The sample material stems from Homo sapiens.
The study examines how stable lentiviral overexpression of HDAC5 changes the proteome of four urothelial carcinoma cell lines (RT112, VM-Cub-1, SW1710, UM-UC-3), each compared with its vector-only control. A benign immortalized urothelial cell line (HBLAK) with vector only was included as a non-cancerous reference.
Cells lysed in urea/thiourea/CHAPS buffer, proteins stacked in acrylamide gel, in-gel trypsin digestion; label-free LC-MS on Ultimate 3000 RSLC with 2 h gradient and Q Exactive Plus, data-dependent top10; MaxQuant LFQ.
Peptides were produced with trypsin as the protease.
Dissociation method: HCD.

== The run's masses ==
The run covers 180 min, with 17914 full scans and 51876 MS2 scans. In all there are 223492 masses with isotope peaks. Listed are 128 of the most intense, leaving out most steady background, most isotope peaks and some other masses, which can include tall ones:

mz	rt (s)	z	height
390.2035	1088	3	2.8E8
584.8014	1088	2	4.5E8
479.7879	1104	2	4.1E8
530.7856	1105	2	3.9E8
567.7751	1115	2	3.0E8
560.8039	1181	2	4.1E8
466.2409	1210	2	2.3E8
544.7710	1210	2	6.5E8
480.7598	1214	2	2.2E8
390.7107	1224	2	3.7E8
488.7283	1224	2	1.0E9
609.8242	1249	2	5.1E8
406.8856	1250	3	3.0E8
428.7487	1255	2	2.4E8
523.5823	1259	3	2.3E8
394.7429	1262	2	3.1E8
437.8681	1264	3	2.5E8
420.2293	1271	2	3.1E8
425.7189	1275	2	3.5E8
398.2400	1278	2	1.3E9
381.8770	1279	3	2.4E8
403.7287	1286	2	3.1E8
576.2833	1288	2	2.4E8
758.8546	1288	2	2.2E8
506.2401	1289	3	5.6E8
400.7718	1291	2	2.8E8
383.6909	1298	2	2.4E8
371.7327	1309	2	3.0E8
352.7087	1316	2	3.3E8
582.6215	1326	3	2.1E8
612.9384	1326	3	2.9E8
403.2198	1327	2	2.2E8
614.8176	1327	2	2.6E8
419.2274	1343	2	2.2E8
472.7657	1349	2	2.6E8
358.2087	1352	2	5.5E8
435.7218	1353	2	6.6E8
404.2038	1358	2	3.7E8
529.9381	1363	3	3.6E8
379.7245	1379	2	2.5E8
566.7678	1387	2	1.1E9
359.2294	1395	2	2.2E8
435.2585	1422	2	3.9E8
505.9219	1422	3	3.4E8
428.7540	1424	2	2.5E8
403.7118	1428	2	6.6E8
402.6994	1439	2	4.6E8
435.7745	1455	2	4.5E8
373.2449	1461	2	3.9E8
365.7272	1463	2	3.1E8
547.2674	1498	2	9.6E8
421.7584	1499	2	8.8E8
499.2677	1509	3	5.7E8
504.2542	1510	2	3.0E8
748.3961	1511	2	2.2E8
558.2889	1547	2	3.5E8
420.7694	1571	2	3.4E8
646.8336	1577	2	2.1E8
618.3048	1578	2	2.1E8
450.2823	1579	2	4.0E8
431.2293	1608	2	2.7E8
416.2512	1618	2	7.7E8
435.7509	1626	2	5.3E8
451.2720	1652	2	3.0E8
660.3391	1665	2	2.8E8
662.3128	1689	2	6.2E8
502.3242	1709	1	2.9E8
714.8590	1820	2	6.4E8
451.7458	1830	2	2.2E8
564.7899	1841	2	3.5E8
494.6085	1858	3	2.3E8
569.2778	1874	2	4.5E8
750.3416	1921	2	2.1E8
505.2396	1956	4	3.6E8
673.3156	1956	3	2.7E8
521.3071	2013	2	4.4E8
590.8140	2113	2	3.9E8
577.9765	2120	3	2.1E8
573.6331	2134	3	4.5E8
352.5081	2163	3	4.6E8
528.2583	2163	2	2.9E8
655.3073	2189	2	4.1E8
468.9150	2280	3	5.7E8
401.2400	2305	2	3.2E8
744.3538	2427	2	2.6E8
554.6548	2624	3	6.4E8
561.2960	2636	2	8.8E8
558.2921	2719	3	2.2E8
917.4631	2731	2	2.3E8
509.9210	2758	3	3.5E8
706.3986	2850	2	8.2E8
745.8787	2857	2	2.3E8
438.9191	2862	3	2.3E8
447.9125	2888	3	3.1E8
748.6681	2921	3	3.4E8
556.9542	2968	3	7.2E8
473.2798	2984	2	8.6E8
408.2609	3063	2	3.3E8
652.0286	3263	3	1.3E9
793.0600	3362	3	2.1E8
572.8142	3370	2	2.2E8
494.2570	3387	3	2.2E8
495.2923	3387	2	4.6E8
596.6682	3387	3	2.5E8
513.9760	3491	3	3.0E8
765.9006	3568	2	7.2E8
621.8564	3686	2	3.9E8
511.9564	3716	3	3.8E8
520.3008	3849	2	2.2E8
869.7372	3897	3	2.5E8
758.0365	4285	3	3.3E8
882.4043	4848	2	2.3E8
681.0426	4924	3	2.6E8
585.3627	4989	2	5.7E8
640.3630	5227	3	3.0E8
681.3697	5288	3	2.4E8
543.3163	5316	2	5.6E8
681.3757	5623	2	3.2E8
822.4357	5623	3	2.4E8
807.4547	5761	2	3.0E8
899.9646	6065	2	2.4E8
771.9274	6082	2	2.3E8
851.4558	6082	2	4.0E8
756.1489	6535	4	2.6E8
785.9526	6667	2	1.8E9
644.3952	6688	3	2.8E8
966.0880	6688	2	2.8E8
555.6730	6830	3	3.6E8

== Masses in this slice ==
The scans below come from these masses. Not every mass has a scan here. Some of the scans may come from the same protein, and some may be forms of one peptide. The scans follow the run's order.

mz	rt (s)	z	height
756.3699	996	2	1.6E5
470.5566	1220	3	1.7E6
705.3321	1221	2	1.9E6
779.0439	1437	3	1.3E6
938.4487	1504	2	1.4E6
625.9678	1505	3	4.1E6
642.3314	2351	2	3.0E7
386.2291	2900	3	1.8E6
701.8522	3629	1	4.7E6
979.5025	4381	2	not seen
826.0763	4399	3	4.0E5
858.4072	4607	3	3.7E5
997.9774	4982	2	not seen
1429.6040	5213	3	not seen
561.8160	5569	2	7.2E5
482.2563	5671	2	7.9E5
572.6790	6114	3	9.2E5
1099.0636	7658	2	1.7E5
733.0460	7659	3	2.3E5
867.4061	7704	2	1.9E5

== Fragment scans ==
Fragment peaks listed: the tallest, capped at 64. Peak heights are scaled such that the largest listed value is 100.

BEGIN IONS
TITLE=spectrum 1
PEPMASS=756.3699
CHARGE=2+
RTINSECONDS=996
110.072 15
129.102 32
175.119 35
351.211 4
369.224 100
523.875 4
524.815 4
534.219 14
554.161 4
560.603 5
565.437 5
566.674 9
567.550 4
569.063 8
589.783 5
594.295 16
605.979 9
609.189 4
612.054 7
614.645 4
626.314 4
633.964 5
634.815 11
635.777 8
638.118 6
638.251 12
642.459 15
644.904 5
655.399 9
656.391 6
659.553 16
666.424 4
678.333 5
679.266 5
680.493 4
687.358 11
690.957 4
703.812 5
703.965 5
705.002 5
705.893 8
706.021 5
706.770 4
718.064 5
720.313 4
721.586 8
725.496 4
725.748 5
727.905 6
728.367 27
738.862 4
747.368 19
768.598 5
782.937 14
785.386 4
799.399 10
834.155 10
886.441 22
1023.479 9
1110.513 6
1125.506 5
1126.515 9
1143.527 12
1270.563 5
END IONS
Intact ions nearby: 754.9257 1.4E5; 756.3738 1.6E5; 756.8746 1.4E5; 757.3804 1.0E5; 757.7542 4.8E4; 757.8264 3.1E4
Matched peaks: Imm-H (110.072) | y1 (175.119) | b5 (626.314) | y11++ (635.777) | y6 (728.367) | precursor-H2O++ (747.368) | y7 (799.399) | y8 (886.441) | y9 (1023.479) | y10 (1110.513) | y11 (1270.563)
Call: KIC[+57.0215]SHSAPEQQAR
Conf.: secure, 99%
From: Surfeit locus protein 6 (SURF6, O75683)

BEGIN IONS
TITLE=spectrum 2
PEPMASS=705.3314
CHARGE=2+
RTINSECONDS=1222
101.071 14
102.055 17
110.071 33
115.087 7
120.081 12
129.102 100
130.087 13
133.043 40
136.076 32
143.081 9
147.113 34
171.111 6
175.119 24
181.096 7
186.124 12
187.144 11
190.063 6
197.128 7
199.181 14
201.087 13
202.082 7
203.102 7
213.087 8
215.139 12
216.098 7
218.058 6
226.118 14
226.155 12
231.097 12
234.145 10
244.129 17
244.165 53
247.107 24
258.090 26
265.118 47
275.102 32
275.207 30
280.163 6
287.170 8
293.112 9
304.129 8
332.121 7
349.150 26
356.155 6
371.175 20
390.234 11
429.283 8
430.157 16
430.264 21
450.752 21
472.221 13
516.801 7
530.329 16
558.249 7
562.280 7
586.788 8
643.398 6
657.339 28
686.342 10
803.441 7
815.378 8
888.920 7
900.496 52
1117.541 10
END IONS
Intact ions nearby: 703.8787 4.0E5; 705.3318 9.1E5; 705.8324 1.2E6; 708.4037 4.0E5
Matched peaks: a1 (102.055) | y1-H2O (129.102) | y1-NH3 (130.087) | Imm-C(cam) (133.043) | Imm-Y (136.076) | y1 (147.113) | y2-H2O (226.155) | y2 (244.165) | a2 (265.118) | b2-H2O (275.102) | int. TGK (287.170) | b2 (293.112) | b3-H2O (332.121) | int. PC[+57.0215]I (371.175) | y4 (429.283) | y8++ (450.752) | int. PC[+57.0215]IT (472.221) | y5 (530.329) | int. PC[+57.0215]ITGK (657.339) | y7 (803.441) | y8 (900.496) | y10 (1117.541)
Call: EYGC[+57.0215]PC[+57.0215]ITGKPK
Conf.: secure, 99%
From: Elongation factor G, mitochondrial (GFM1, Q96RP9)

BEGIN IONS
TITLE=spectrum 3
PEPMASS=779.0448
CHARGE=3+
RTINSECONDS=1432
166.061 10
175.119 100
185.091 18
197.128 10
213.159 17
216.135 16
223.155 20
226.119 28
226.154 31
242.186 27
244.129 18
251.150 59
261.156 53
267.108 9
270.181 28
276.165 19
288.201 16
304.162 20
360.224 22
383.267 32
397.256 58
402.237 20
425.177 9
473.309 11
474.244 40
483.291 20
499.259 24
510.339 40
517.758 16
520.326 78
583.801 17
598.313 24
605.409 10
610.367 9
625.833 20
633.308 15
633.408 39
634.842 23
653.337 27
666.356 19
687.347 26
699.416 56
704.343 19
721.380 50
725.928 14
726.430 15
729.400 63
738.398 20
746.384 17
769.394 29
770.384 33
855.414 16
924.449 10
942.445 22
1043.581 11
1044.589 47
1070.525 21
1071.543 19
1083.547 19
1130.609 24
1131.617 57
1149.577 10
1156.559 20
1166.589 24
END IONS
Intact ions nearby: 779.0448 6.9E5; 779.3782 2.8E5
Matched peaks: y2-NH3 (244.129) | y2 (261.156) | b4 (499.259) | b11-H2O++ (517.758) | y5 (633.308) | b6 (653.337) | y6 (704.343)
Call: RQDVPGPASSGAAAASAHAADWNK
Conf.: uncertain, 60%
From: Uveal autoantigen with coiled-coil domains and ankyrin repeats (UACA, Q9BZF9), if the peptide is right

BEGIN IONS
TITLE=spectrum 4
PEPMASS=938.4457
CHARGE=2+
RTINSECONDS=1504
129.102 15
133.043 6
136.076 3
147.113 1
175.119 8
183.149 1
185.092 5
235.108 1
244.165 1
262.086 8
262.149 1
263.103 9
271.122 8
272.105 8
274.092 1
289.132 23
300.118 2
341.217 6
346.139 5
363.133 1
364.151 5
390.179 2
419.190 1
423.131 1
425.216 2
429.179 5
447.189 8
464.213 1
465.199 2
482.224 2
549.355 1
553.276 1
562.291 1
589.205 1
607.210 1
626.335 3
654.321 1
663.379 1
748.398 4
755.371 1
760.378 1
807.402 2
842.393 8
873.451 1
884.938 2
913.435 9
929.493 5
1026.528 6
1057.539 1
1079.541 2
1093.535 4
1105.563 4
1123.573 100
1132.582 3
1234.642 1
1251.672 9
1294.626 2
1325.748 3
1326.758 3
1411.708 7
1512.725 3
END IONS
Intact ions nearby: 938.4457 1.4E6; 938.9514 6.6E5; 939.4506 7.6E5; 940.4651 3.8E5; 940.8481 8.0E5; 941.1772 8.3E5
Matched peaks: Imm-C(cam) (133.043) | Imm-Y (136.076) | y1 (175.119) | a2 (235.108) | int. TC[+57.0215] (262.086) | y2 (262.149) | b2 (263.103) | int. C[+57.0215]K (289.132) | b3-H2O (346.139) | int. TTC[+57.0215] (363.133) | b3 (364.151) | int. TC[+57.0215]K (390.179) | y3 (425.216) | b4-H2O (447.189) | b4 (465.199) | y4 (553.276) | y10++ (562.291) | b5-H2O (607.210) | y11++ (626.335) | y5 (654.321) | y6 (755.371) | y14++ (807.402) | y7 (842.393) | y8 (913.435) | y9 (1026.528) | y10-H2O (1105.563) | y10 (1123.573) | y11-NH3 (1234.642) | y11 (1251.672) | y12 (1411.708)
Call: FDTTC[+57.0215]KPLASTTQYSR
Conf.: secure, 99%
From: Myoferlin (MYOF, Q9NZM1)

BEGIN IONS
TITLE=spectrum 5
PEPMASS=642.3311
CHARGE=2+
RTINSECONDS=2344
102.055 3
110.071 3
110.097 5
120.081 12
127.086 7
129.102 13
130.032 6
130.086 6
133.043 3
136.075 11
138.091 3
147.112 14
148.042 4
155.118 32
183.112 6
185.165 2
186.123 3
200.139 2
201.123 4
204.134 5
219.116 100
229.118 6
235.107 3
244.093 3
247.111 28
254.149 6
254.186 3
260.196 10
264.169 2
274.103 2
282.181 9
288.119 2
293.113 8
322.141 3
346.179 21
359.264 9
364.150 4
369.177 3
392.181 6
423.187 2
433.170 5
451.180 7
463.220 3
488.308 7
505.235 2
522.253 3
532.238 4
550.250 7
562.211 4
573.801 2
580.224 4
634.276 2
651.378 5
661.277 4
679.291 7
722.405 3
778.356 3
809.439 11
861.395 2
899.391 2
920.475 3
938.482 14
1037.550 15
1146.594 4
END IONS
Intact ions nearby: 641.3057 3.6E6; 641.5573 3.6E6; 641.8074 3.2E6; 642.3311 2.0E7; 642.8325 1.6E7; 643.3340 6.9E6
Matched peaks: Imm-E (102.055) | y1-H2O (129.102) | y1-NH3 (130.086) | Imm-Y (136.075) | y1 (147.112) | b2-CH4SO (183.112) | int. VE-CO (201.123) | a2 (219.116) | int. VE (229.118) | int. AY (235.107) | b2 (247.111) | y2 (260.196) | b3-CH4SO (282.181) | int. ESA (288.119) | int. YE (293.113) | int. SAY (322.141) | b3 (346.179) | y3 (359.264) | int. AYE (364.150) | int. YEV (392.181) | int. ESAY (451.180) | int. AYEV (463.220) | y4 (488.308) | y6 (722.405) | y7 (809.439) | b8-CH4SO (861.395) | y8-H2O (920.475) | y8 (938.482) | y9 (1037.550)
Call: M[+15.9949]VVESAYEVIK
Conf.: secure, 99%
From: L-lactate dehydrogenase B chain (LDHB, P07195)

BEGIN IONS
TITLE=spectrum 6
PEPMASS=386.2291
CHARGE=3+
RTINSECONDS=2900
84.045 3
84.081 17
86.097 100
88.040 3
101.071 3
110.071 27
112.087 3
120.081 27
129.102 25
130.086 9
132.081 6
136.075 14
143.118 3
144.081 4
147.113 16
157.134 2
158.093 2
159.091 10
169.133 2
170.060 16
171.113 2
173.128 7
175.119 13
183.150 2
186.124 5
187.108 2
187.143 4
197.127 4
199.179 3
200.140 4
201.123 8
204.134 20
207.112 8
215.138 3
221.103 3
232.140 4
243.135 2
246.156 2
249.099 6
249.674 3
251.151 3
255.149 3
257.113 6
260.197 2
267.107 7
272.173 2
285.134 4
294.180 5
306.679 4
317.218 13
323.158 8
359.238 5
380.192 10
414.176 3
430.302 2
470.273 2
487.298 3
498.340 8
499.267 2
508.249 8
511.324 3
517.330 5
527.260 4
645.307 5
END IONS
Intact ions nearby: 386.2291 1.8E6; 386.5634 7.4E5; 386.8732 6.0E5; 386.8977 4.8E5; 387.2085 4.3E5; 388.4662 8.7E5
Matched peaks: Imm-E-H2O (84.045) | Imm-K-NH3 (84.081) | Imm-L/I (86.097) | Imm-H (110.071) | Imm-F (120.081) | y1-H2O (129.102) | y1-NH3 (130.086) | int. LG-CO (143.118) | y1 (147.113) | int. LG (171.113) | int. IS-CO (173.128) | y2-H2O (186.124) | y2-NH3 (187.108) | int. IS (201.123) | y2 (204.134) | a2 (215.138) | b2 (243.135) | int. EH-H2O (249.099) | int. EH (267.107) | int. HF (285.134) | y3 (317.218) | b3 (380.192) | int. EHF (414.176) | y4 (430.302) | a4 (499.267) | y5 (517.330) | b4 (527.260)
Call: IEHFISILGK
Conf.: secure, 99%
From: Volume-regulated anion channel subunit LRRC8C (LRRC8C, Q8TDW0) (or a close relative)

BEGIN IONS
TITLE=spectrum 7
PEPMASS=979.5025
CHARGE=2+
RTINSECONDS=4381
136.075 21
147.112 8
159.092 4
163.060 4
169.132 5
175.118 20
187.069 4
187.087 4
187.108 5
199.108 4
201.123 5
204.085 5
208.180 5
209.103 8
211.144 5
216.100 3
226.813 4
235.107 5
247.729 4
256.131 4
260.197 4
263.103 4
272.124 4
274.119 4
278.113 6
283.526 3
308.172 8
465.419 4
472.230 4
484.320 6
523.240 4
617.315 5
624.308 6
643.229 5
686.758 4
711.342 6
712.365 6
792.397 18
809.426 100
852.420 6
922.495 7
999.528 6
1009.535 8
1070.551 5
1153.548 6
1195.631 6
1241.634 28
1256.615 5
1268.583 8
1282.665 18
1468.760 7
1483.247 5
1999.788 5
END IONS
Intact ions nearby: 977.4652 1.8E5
Matched peaks: Imm-W (159.092) | y1 (175.118) | int. SV (187.108) | int. SL (201.123) | int. IP (211.144) | int. QS (216.100) | b3-H2O (272.124) | int. SW (274.119) | y6 (712.365) | y7-NH3 (792.397) | y7 (809.426) | y8 (922.495) | y9 (1009.535) | y10 (1195.631) | y11 (1282.665) | y13 (1468.760)
Call: STTSLSVSWSIPPPQQSR
Conf.: probable, 90%
From: Ephrin type-A receptor 2 (EPHA2, P29317)

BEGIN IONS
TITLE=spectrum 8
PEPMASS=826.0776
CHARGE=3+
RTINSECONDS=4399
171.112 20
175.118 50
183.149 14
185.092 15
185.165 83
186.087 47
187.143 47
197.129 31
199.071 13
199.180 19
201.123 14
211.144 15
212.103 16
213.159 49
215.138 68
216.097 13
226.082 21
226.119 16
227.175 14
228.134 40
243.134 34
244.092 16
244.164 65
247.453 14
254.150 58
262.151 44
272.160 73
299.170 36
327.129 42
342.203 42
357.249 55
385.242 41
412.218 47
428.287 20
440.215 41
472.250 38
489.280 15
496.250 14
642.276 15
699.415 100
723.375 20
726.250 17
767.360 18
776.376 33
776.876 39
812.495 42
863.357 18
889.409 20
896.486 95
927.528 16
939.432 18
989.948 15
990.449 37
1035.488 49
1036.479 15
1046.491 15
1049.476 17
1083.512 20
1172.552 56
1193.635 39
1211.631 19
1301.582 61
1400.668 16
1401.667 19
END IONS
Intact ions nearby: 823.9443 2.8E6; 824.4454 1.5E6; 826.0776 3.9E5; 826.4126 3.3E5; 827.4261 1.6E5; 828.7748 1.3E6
Matched peaks: y1 (175.118) | a2 (187.143) | b2-H2O (197.129) | b2 (215.138) | a3 (244.164) | b3-H2O (254.150) | b3 (272.160) | a4 (357.249) | b4 (385.242) | y4 (496.250) | y16++ (939.432) | y17++ (989.948) | y8 (1035.488) | y18++ (1046.491) | y9 (1172.552) | y10 (1301.582) | y11 (1400.668) | y11 13C (1401.667)
Call: ITGIITTGSTMVEHNYYVSAYR
Conf.: secure, 99%
From: Discoidin, CUB and LCCL domain-containing protein 2 (DCBLD2, Q96PD2)

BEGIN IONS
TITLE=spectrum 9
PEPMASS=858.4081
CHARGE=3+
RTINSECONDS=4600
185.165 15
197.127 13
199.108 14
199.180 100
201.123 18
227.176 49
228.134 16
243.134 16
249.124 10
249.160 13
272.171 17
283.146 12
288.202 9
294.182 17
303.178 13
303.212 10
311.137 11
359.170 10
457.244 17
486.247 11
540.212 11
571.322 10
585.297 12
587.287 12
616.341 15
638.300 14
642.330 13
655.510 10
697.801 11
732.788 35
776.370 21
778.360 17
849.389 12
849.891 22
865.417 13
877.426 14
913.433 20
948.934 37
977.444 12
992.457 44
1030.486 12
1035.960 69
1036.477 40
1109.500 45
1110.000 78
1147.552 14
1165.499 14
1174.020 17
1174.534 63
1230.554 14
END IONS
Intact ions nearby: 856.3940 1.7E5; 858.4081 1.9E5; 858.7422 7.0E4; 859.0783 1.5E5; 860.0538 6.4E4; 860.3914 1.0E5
Matched peaks: a2 (199.180) | b2 (227.176) | int. LE (243.134) | y2 (272.171) | y13++ (849.389) | y13++ 13C (849.891) | y6 (865.417) | y14++ (913.433) | y15++ (948.934) | y7-NH3 (977.444) | y16++ (992.457) | y17++ (1035.960) | y18++ (1109.500) | y18++ 13C (1110.000) | y19-NH3++ (1165.499) | y19++ (1174.020) | y20++ (1230.554)
Call: LLEFSSAQGQEELFEYC[+57.0215]NRPR
Conf.: secure, 99%
From: NADPH-dependent diflavin oxidoreductase 1 (NDOR1, Q9UHB4)

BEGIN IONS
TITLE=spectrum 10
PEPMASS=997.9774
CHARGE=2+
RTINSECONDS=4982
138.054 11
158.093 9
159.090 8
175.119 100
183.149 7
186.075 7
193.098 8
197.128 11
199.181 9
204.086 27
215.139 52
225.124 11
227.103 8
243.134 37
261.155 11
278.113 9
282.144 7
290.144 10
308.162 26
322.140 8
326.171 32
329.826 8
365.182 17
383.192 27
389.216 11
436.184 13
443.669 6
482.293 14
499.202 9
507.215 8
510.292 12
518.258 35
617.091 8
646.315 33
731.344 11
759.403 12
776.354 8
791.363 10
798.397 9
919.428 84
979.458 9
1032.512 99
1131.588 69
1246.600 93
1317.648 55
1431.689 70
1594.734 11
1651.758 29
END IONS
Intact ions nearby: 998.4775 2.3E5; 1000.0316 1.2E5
Matched peaks: y1-NH3 (158.093) | y1 (175.119) | a2 (215.139) | b2-H2O (225.124) | b2 (243.134) | int. YN (278.113) | y2 (290.144) | int. TGY (322.140) | b3-H2O (326.171) | b4-H2O (383.192) | y3 (389.216) | int. TGYN (436.184) | y4 (518.258) | y5 (646.315) | b7-H2O (731.344) | y6 (759.403) | y7 (919.428) | y8 (1032.512) | y9 (1131.588) | y10 (1246.600) | y11 (1317.648) | y12 (1431.689) | y13 (1594.734) | y14 (1651.758)
Call: ELTGYNADVIC[+57.0215]LQEVDR
Conf.: secure, 99%
From: 2',5'-phosphodiesterase 12 (PDE12, Q6L8Q7)

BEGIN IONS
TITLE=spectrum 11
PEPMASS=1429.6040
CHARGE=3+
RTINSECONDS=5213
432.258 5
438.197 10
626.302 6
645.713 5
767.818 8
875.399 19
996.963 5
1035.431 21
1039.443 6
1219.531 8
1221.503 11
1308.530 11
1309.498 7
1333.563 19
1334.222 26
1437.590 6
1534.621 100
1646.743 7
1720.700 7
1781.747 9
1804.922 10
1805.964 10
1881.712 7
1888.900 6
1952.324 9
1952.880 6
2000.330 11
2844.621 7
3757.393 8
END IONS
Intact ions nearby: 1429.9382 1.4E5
Matched peaks: y4 (432.258) | y8++ (438.197) | y14++ (767.818) | y8 (875.399) | y9 (1035.431) | y11 (1221.503) | y12 (1308.530) | y13 (1437.590) | y14 (1534.621) | y15 (1720.700) | y31++ (1781.747) | y35++ (2000.330)
Call: WTPPQDSGGREDIVYSVTC[+57.0215]EQ[+0.9840]C[+57.0215]WPESGEC[+57.0215]GPC[+57.0215]EASVR
Conf.: outside chance, 20%
Close rivals: WTPPQDSGGR[+0.9840]EDIVYSVTC[+57.0215]EQC[+57.0215]WPESGEC[+57.0215]GPC[+57.0215]EASVR [outside chance, 10%]
The fragments leave the site open.
From: Ephrin type-A receptor 2 (EPHA2, P29317), if the peptide is right

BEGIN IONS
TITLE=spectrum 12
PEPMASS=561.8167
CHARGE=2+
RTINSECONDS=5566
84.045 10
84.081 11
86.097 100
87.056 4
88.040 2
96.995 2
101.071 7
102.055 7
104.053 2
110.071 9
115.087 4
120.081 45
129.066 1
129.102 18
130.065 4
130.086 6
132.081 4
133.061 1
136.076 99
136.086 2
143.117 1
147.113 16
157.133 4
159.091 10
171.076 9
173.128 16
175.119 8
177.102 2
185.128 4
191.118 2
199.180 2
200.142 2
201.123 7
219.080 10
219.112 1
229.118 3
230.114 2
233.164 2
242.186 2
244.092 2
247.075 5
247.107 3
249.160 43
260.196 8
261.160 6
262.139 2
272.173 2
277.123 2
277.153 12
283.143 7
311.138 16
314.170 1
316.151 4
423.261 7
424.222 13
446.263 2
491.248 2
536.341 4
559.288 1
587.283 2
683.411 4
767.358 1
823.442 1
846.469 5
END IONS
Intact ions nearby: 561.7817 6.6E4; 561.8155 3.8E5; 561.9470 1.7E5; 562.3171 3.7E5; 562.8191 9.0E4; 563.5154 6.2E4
Matched peaks: Imm-K-NH3 (84.081) | Imm-L/I (86.097) | Imm-F (120.081) | y1-H2O (129.102) | y1-NH3 (130.086) | Imm-Y (136.076) | y1 (147.113) | int. FL-CO (233.164) | y2-H2O (242.186) | a2 (249.160) | y2 (260.196) | int. FL (261.160) | b2 (277.153) | int. YF-CO (283.143) | int. YF (311.138) | y3 (423.261) | int. LYF (424.222) | y4 (536.341) | a4 (559.288) | b4 (587.283) | y5 (683.411) | y6 (846.469)
Call: YLYFLYLK
Conf.: secure, 99%
From: Nucleolar protein 11 (NOL11, Q9H8H0)

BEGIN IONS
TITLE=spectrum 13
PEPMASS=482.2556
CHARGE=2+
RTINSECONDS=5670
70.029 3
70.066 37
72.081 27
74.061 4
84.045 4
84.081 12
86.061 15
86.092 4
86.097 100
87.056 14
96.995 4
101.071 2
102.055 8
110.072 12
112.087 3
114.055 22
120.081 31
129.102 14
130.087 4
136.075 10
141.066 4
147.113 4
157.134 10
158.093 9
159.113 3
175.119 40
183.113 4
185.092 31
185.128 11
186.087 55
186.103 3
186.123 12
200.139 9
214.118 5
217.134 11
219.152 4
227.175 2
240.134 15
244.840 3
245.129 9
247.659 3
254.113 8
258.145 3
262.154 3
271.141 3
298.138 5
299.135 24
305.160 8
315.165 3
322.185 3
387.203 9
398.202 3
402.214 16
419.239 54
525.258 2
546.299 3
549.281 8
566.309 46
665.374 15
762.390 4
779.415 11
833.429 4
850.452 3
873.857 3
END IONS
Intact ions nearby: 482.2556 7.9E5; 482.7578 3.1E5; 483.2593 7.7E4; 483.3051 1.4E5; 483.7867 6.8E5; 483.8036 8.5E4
Matched peaks: Imm-P (70.066) | Imm-V (72.081) | a1 (86.061) | Imm-N (87.056) | Imm-R-NH3 (112.087) | b1 (114.055) | Imm-F (120.081) | y1-NH3 (158.093) | y1 (175.119) | b2 (185.092) | int. AN (186.087) | int. NV-CO (186.123) | int. NV (214.118) | int. FP-CO (217.134) | int. FP (245.129) | a3 (271.141) | b3 (299.135) | y2-NH3 (305.160) | y2 (322.185) | b4 (398.202) | y3-NH3 (402.214) | y3 (419.239) | y4-NH3 (549.281) | y4 (566.309) | y5 (665.374) | y6-NH3 (762.390) | y6 (779.415) | y7-NH3 (833.429) | y7 (850.452)
Call: [+42.0106]-AANVFPFR
Conf.: secure, 99%
From: Actin-related protein 5 (ACTR5, Q9H9F9)

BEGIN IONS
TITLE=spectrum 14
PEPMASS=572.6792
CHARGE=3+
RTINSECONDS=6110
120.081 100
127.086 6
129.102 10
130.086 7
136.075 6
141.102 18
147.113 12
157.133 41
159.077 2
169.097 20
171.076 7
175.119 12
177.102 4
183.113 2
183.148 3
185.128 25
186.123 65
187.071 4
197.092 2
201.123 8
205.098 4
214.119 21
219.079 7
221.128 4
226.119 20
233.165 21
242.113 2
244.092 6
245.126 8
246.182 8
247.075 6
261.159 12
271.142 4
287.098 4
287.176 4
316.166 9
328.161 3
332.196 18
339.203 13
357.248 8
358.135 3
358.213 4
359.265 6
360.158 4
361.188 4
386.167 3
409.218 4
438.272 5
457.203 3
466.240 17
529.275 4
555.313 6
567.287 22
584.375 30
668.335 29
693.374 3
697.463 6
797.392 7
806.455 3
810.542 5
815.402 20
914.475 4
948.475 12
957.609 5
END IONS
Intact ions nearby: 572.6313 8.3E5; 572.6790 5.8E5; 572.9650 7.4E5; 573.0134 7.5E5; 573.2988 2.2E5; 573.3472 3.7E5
Matched peaks: Imm-F (120.081) | y1-H2O (129.102) | y1-NH3 (130.086) | y1 (147.113) | a2 (186.123) | b2-NH3 (197.092) | b2 (214.119) | y2 (246.182) | b3 (328.161) | int. IPQ (339.203) | y3 (359.265) | int. NVF (361.188) | b4-H2O (409.218) | int. PQIV (438.272) | y5 (584.375) | y6 (697.463) | y7 (810.542) | y8 (957.609)
Call: NVNVFK[+57.0215]FIIPQIVK
Conf.: uncertain, 60%
From: L-lactate dehydrogenase B chain (LDHB, P07195), if the peptide is right

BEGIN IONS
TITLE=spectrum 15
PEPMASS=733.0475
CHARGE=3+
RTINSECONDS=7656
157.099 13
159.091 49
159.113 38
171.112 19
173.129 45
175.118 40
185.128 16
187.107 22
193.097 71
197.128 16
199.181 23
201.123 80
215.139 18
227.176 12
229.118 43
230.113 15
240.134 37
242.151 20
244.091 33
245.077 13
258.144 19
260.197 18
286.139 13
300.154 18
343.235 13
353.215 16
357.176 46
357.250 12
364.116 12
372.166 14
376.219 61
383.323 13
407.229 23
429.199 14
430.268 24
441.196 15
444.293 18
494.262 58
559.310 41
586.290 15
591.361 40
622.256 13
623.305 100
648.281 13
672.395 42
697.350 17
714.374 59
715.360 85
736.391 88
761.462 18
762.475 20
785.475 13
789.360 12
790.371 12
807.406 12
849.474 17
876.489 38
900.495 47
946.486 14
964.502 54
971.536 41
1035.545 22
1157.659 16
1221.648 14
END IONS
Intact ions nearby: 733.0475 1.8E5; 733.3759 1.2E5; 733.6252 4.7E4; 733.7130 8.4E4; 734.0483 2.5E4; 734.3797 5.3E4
Matched peaks: Imm-W (159.091) | a2 (193.097) | int. GLS-H2O (240.134) | int. AIG (242.151) | int. GLS (258.144) | y2 (260.197) | int. VAD (286.139) | int. ADL (300.154) | y3-CH4SO (343.235) | int. ESM[+15.9949] (364.116) | int. NWA (372.166) | y3 (407.229) | y4-CH4SO (430.268) | y4 (494.262) | y5-CH4SO (559.310) | b5 (622.256) | y5 (623.305) | y6-CH4SO (672.395) | y6 (736.391) | y7-CH4SO (785.475) | b7-NH3 (789.360) | y7 (849.474) | y8-H2O (946.486) | y8 (964.502) | y9-CH4SO (971.536) | y9 (1035.545) | y11 (1221.648)
Call: GYTNWAIGLSVADLIESM[+15.9949]LK
Conf.: secure, 99%
From: L-lactate dehydrogenase B chain (LDHB, P07195)

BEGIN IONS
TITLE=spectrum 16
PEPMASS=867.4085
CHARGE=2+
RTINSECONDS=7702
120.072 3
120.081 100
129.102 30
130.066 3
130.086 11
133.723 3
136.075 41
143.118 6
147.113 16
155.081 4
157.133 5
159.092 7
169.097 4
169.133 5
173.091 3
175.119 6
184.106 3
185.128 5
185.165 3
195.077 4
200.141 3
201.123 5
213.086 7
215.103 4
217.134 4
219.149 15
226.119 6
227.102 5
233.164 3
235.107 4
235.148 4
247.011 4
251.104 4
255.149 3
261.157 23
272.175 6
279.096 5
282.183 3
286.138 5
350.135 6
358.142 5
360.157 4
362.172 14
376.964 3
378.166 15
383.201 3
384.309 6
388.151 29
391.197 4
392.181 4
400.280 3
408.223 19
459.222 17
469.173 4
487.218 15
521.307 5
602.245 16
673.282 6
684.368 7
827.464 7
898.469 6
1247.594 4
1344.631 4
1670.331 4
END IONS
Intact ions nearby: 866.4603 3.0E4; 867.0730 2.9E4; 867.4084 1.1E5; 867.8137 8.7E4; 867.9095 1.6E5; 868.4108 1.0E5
Matched peaks: Imm-F (120.081) | y1-H2O (129.102) | y1-NH3 (130.086) | Imm-Y (136.075) | y1 (147.113) | a2 (213.086) | int. VD (215.103) | int. AY (235.107) | int. DY-CO (251.104) | y2 (261.157) | int. DY (279.096) | int. VDA (286.138) | int. DAY (350.135) | a3 (360.157) | int. FVD (362.172) | int. YVD (378.166) | b3 (388.151) | y3-NH3 (391.197) | int. DYI (392.181) | y3 (408.223) | a4 (459.222) | b4 (487.218) | y4 (521.307) | b5 (602.245) | b6 (673.282) | y5 (684.368) | y7 (898.469) | y10 (1247.594)
Call: [-17.0265]-QEFVDAYVDYIFNK
Conf.: secure, 99%
From: Probable E3 ubiquitin-protein ligase HERC4 (HERC4, Q5GLZ8)

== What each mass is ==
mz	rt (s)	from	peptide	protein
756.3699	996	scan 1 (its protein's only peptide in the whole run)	KIC[+57.0215]SHSAPEQQAR	SURF6 (rests on one peptide)
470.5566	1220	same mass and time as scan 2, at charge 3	EYGC[+57.0215]PC[+57.0215]ITGKPK	GFM1
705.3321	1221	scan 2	EYGC[+57.0215]PC[+57.0215]ITGKPK	GFM1
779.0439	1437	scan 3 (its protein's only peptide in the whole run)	RQDVPGPASSGAAAASAHAADWNK (uncertain)	UACA, if the peptide is right (rests on one peptide)
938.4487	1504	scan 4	FDTTC[+57.0215]KPLASTTQYSR	MYOF
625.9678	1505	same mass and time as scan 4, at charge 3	FDTTC[+57.0215]KPLASTTQYSR	MYOF
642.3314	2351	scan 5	M[+15.9949]VVESAYEVIK	LDHB
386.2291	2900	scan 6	IEHFISILGK	LRRC8C (or a close relative)
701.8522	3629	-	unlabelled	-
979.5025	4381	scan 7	STTSLSVSWSIPPPQQSR	EPHA2
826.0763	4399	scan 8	ITGIITTGSTMVEHNYYVSAYR	DCBLD2
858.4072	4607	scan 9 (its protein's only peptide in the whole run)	LLEFSSAQGQEELFEYC[+57.0215]NRPR	NDOR1 (rests on one peptide)
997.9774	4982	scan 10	ELTGYNADVIC[+57.0215]LQEVDR	PDE12
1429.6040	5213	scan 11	WTPPQDSGGREDIVYSVTC[+57.0215]EQ[+0.9840]C[+57.0215]WPESGEC[+57.0215]GPC[+57.0215]EASVR (only a guess)	EPHA2, if the peptide is right
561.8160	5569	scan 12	YLYFLYLK	NOL11
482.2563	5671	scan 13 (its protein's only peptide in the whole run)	[+42.0106]-AANVFPFR	ACTR5 (rests on one peptide)
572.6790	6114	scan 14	NVNVFK[+57.0215]FIIPQIVK (uncertain)	LDHB, if the peptide is right
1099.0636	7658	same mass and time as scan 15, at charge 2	GYTNWAIGLSVADLIESM[+15.9949]LK	LDHB
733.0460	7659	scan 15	GYTNWAIGLSVADLIESM[+15.9949]LK	LDHB
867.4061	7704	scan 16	[-17.0265]-QEFVDAYVDYIFNK	HERC4

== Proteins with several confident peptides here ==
- Scans 5 and 15: 2 peptides of L-lactate dehydrogenase B chain (LDHB, P07195). These scans cover residues 234-244 and 247-266 of its 334 residues. Scan 14 may belong here too.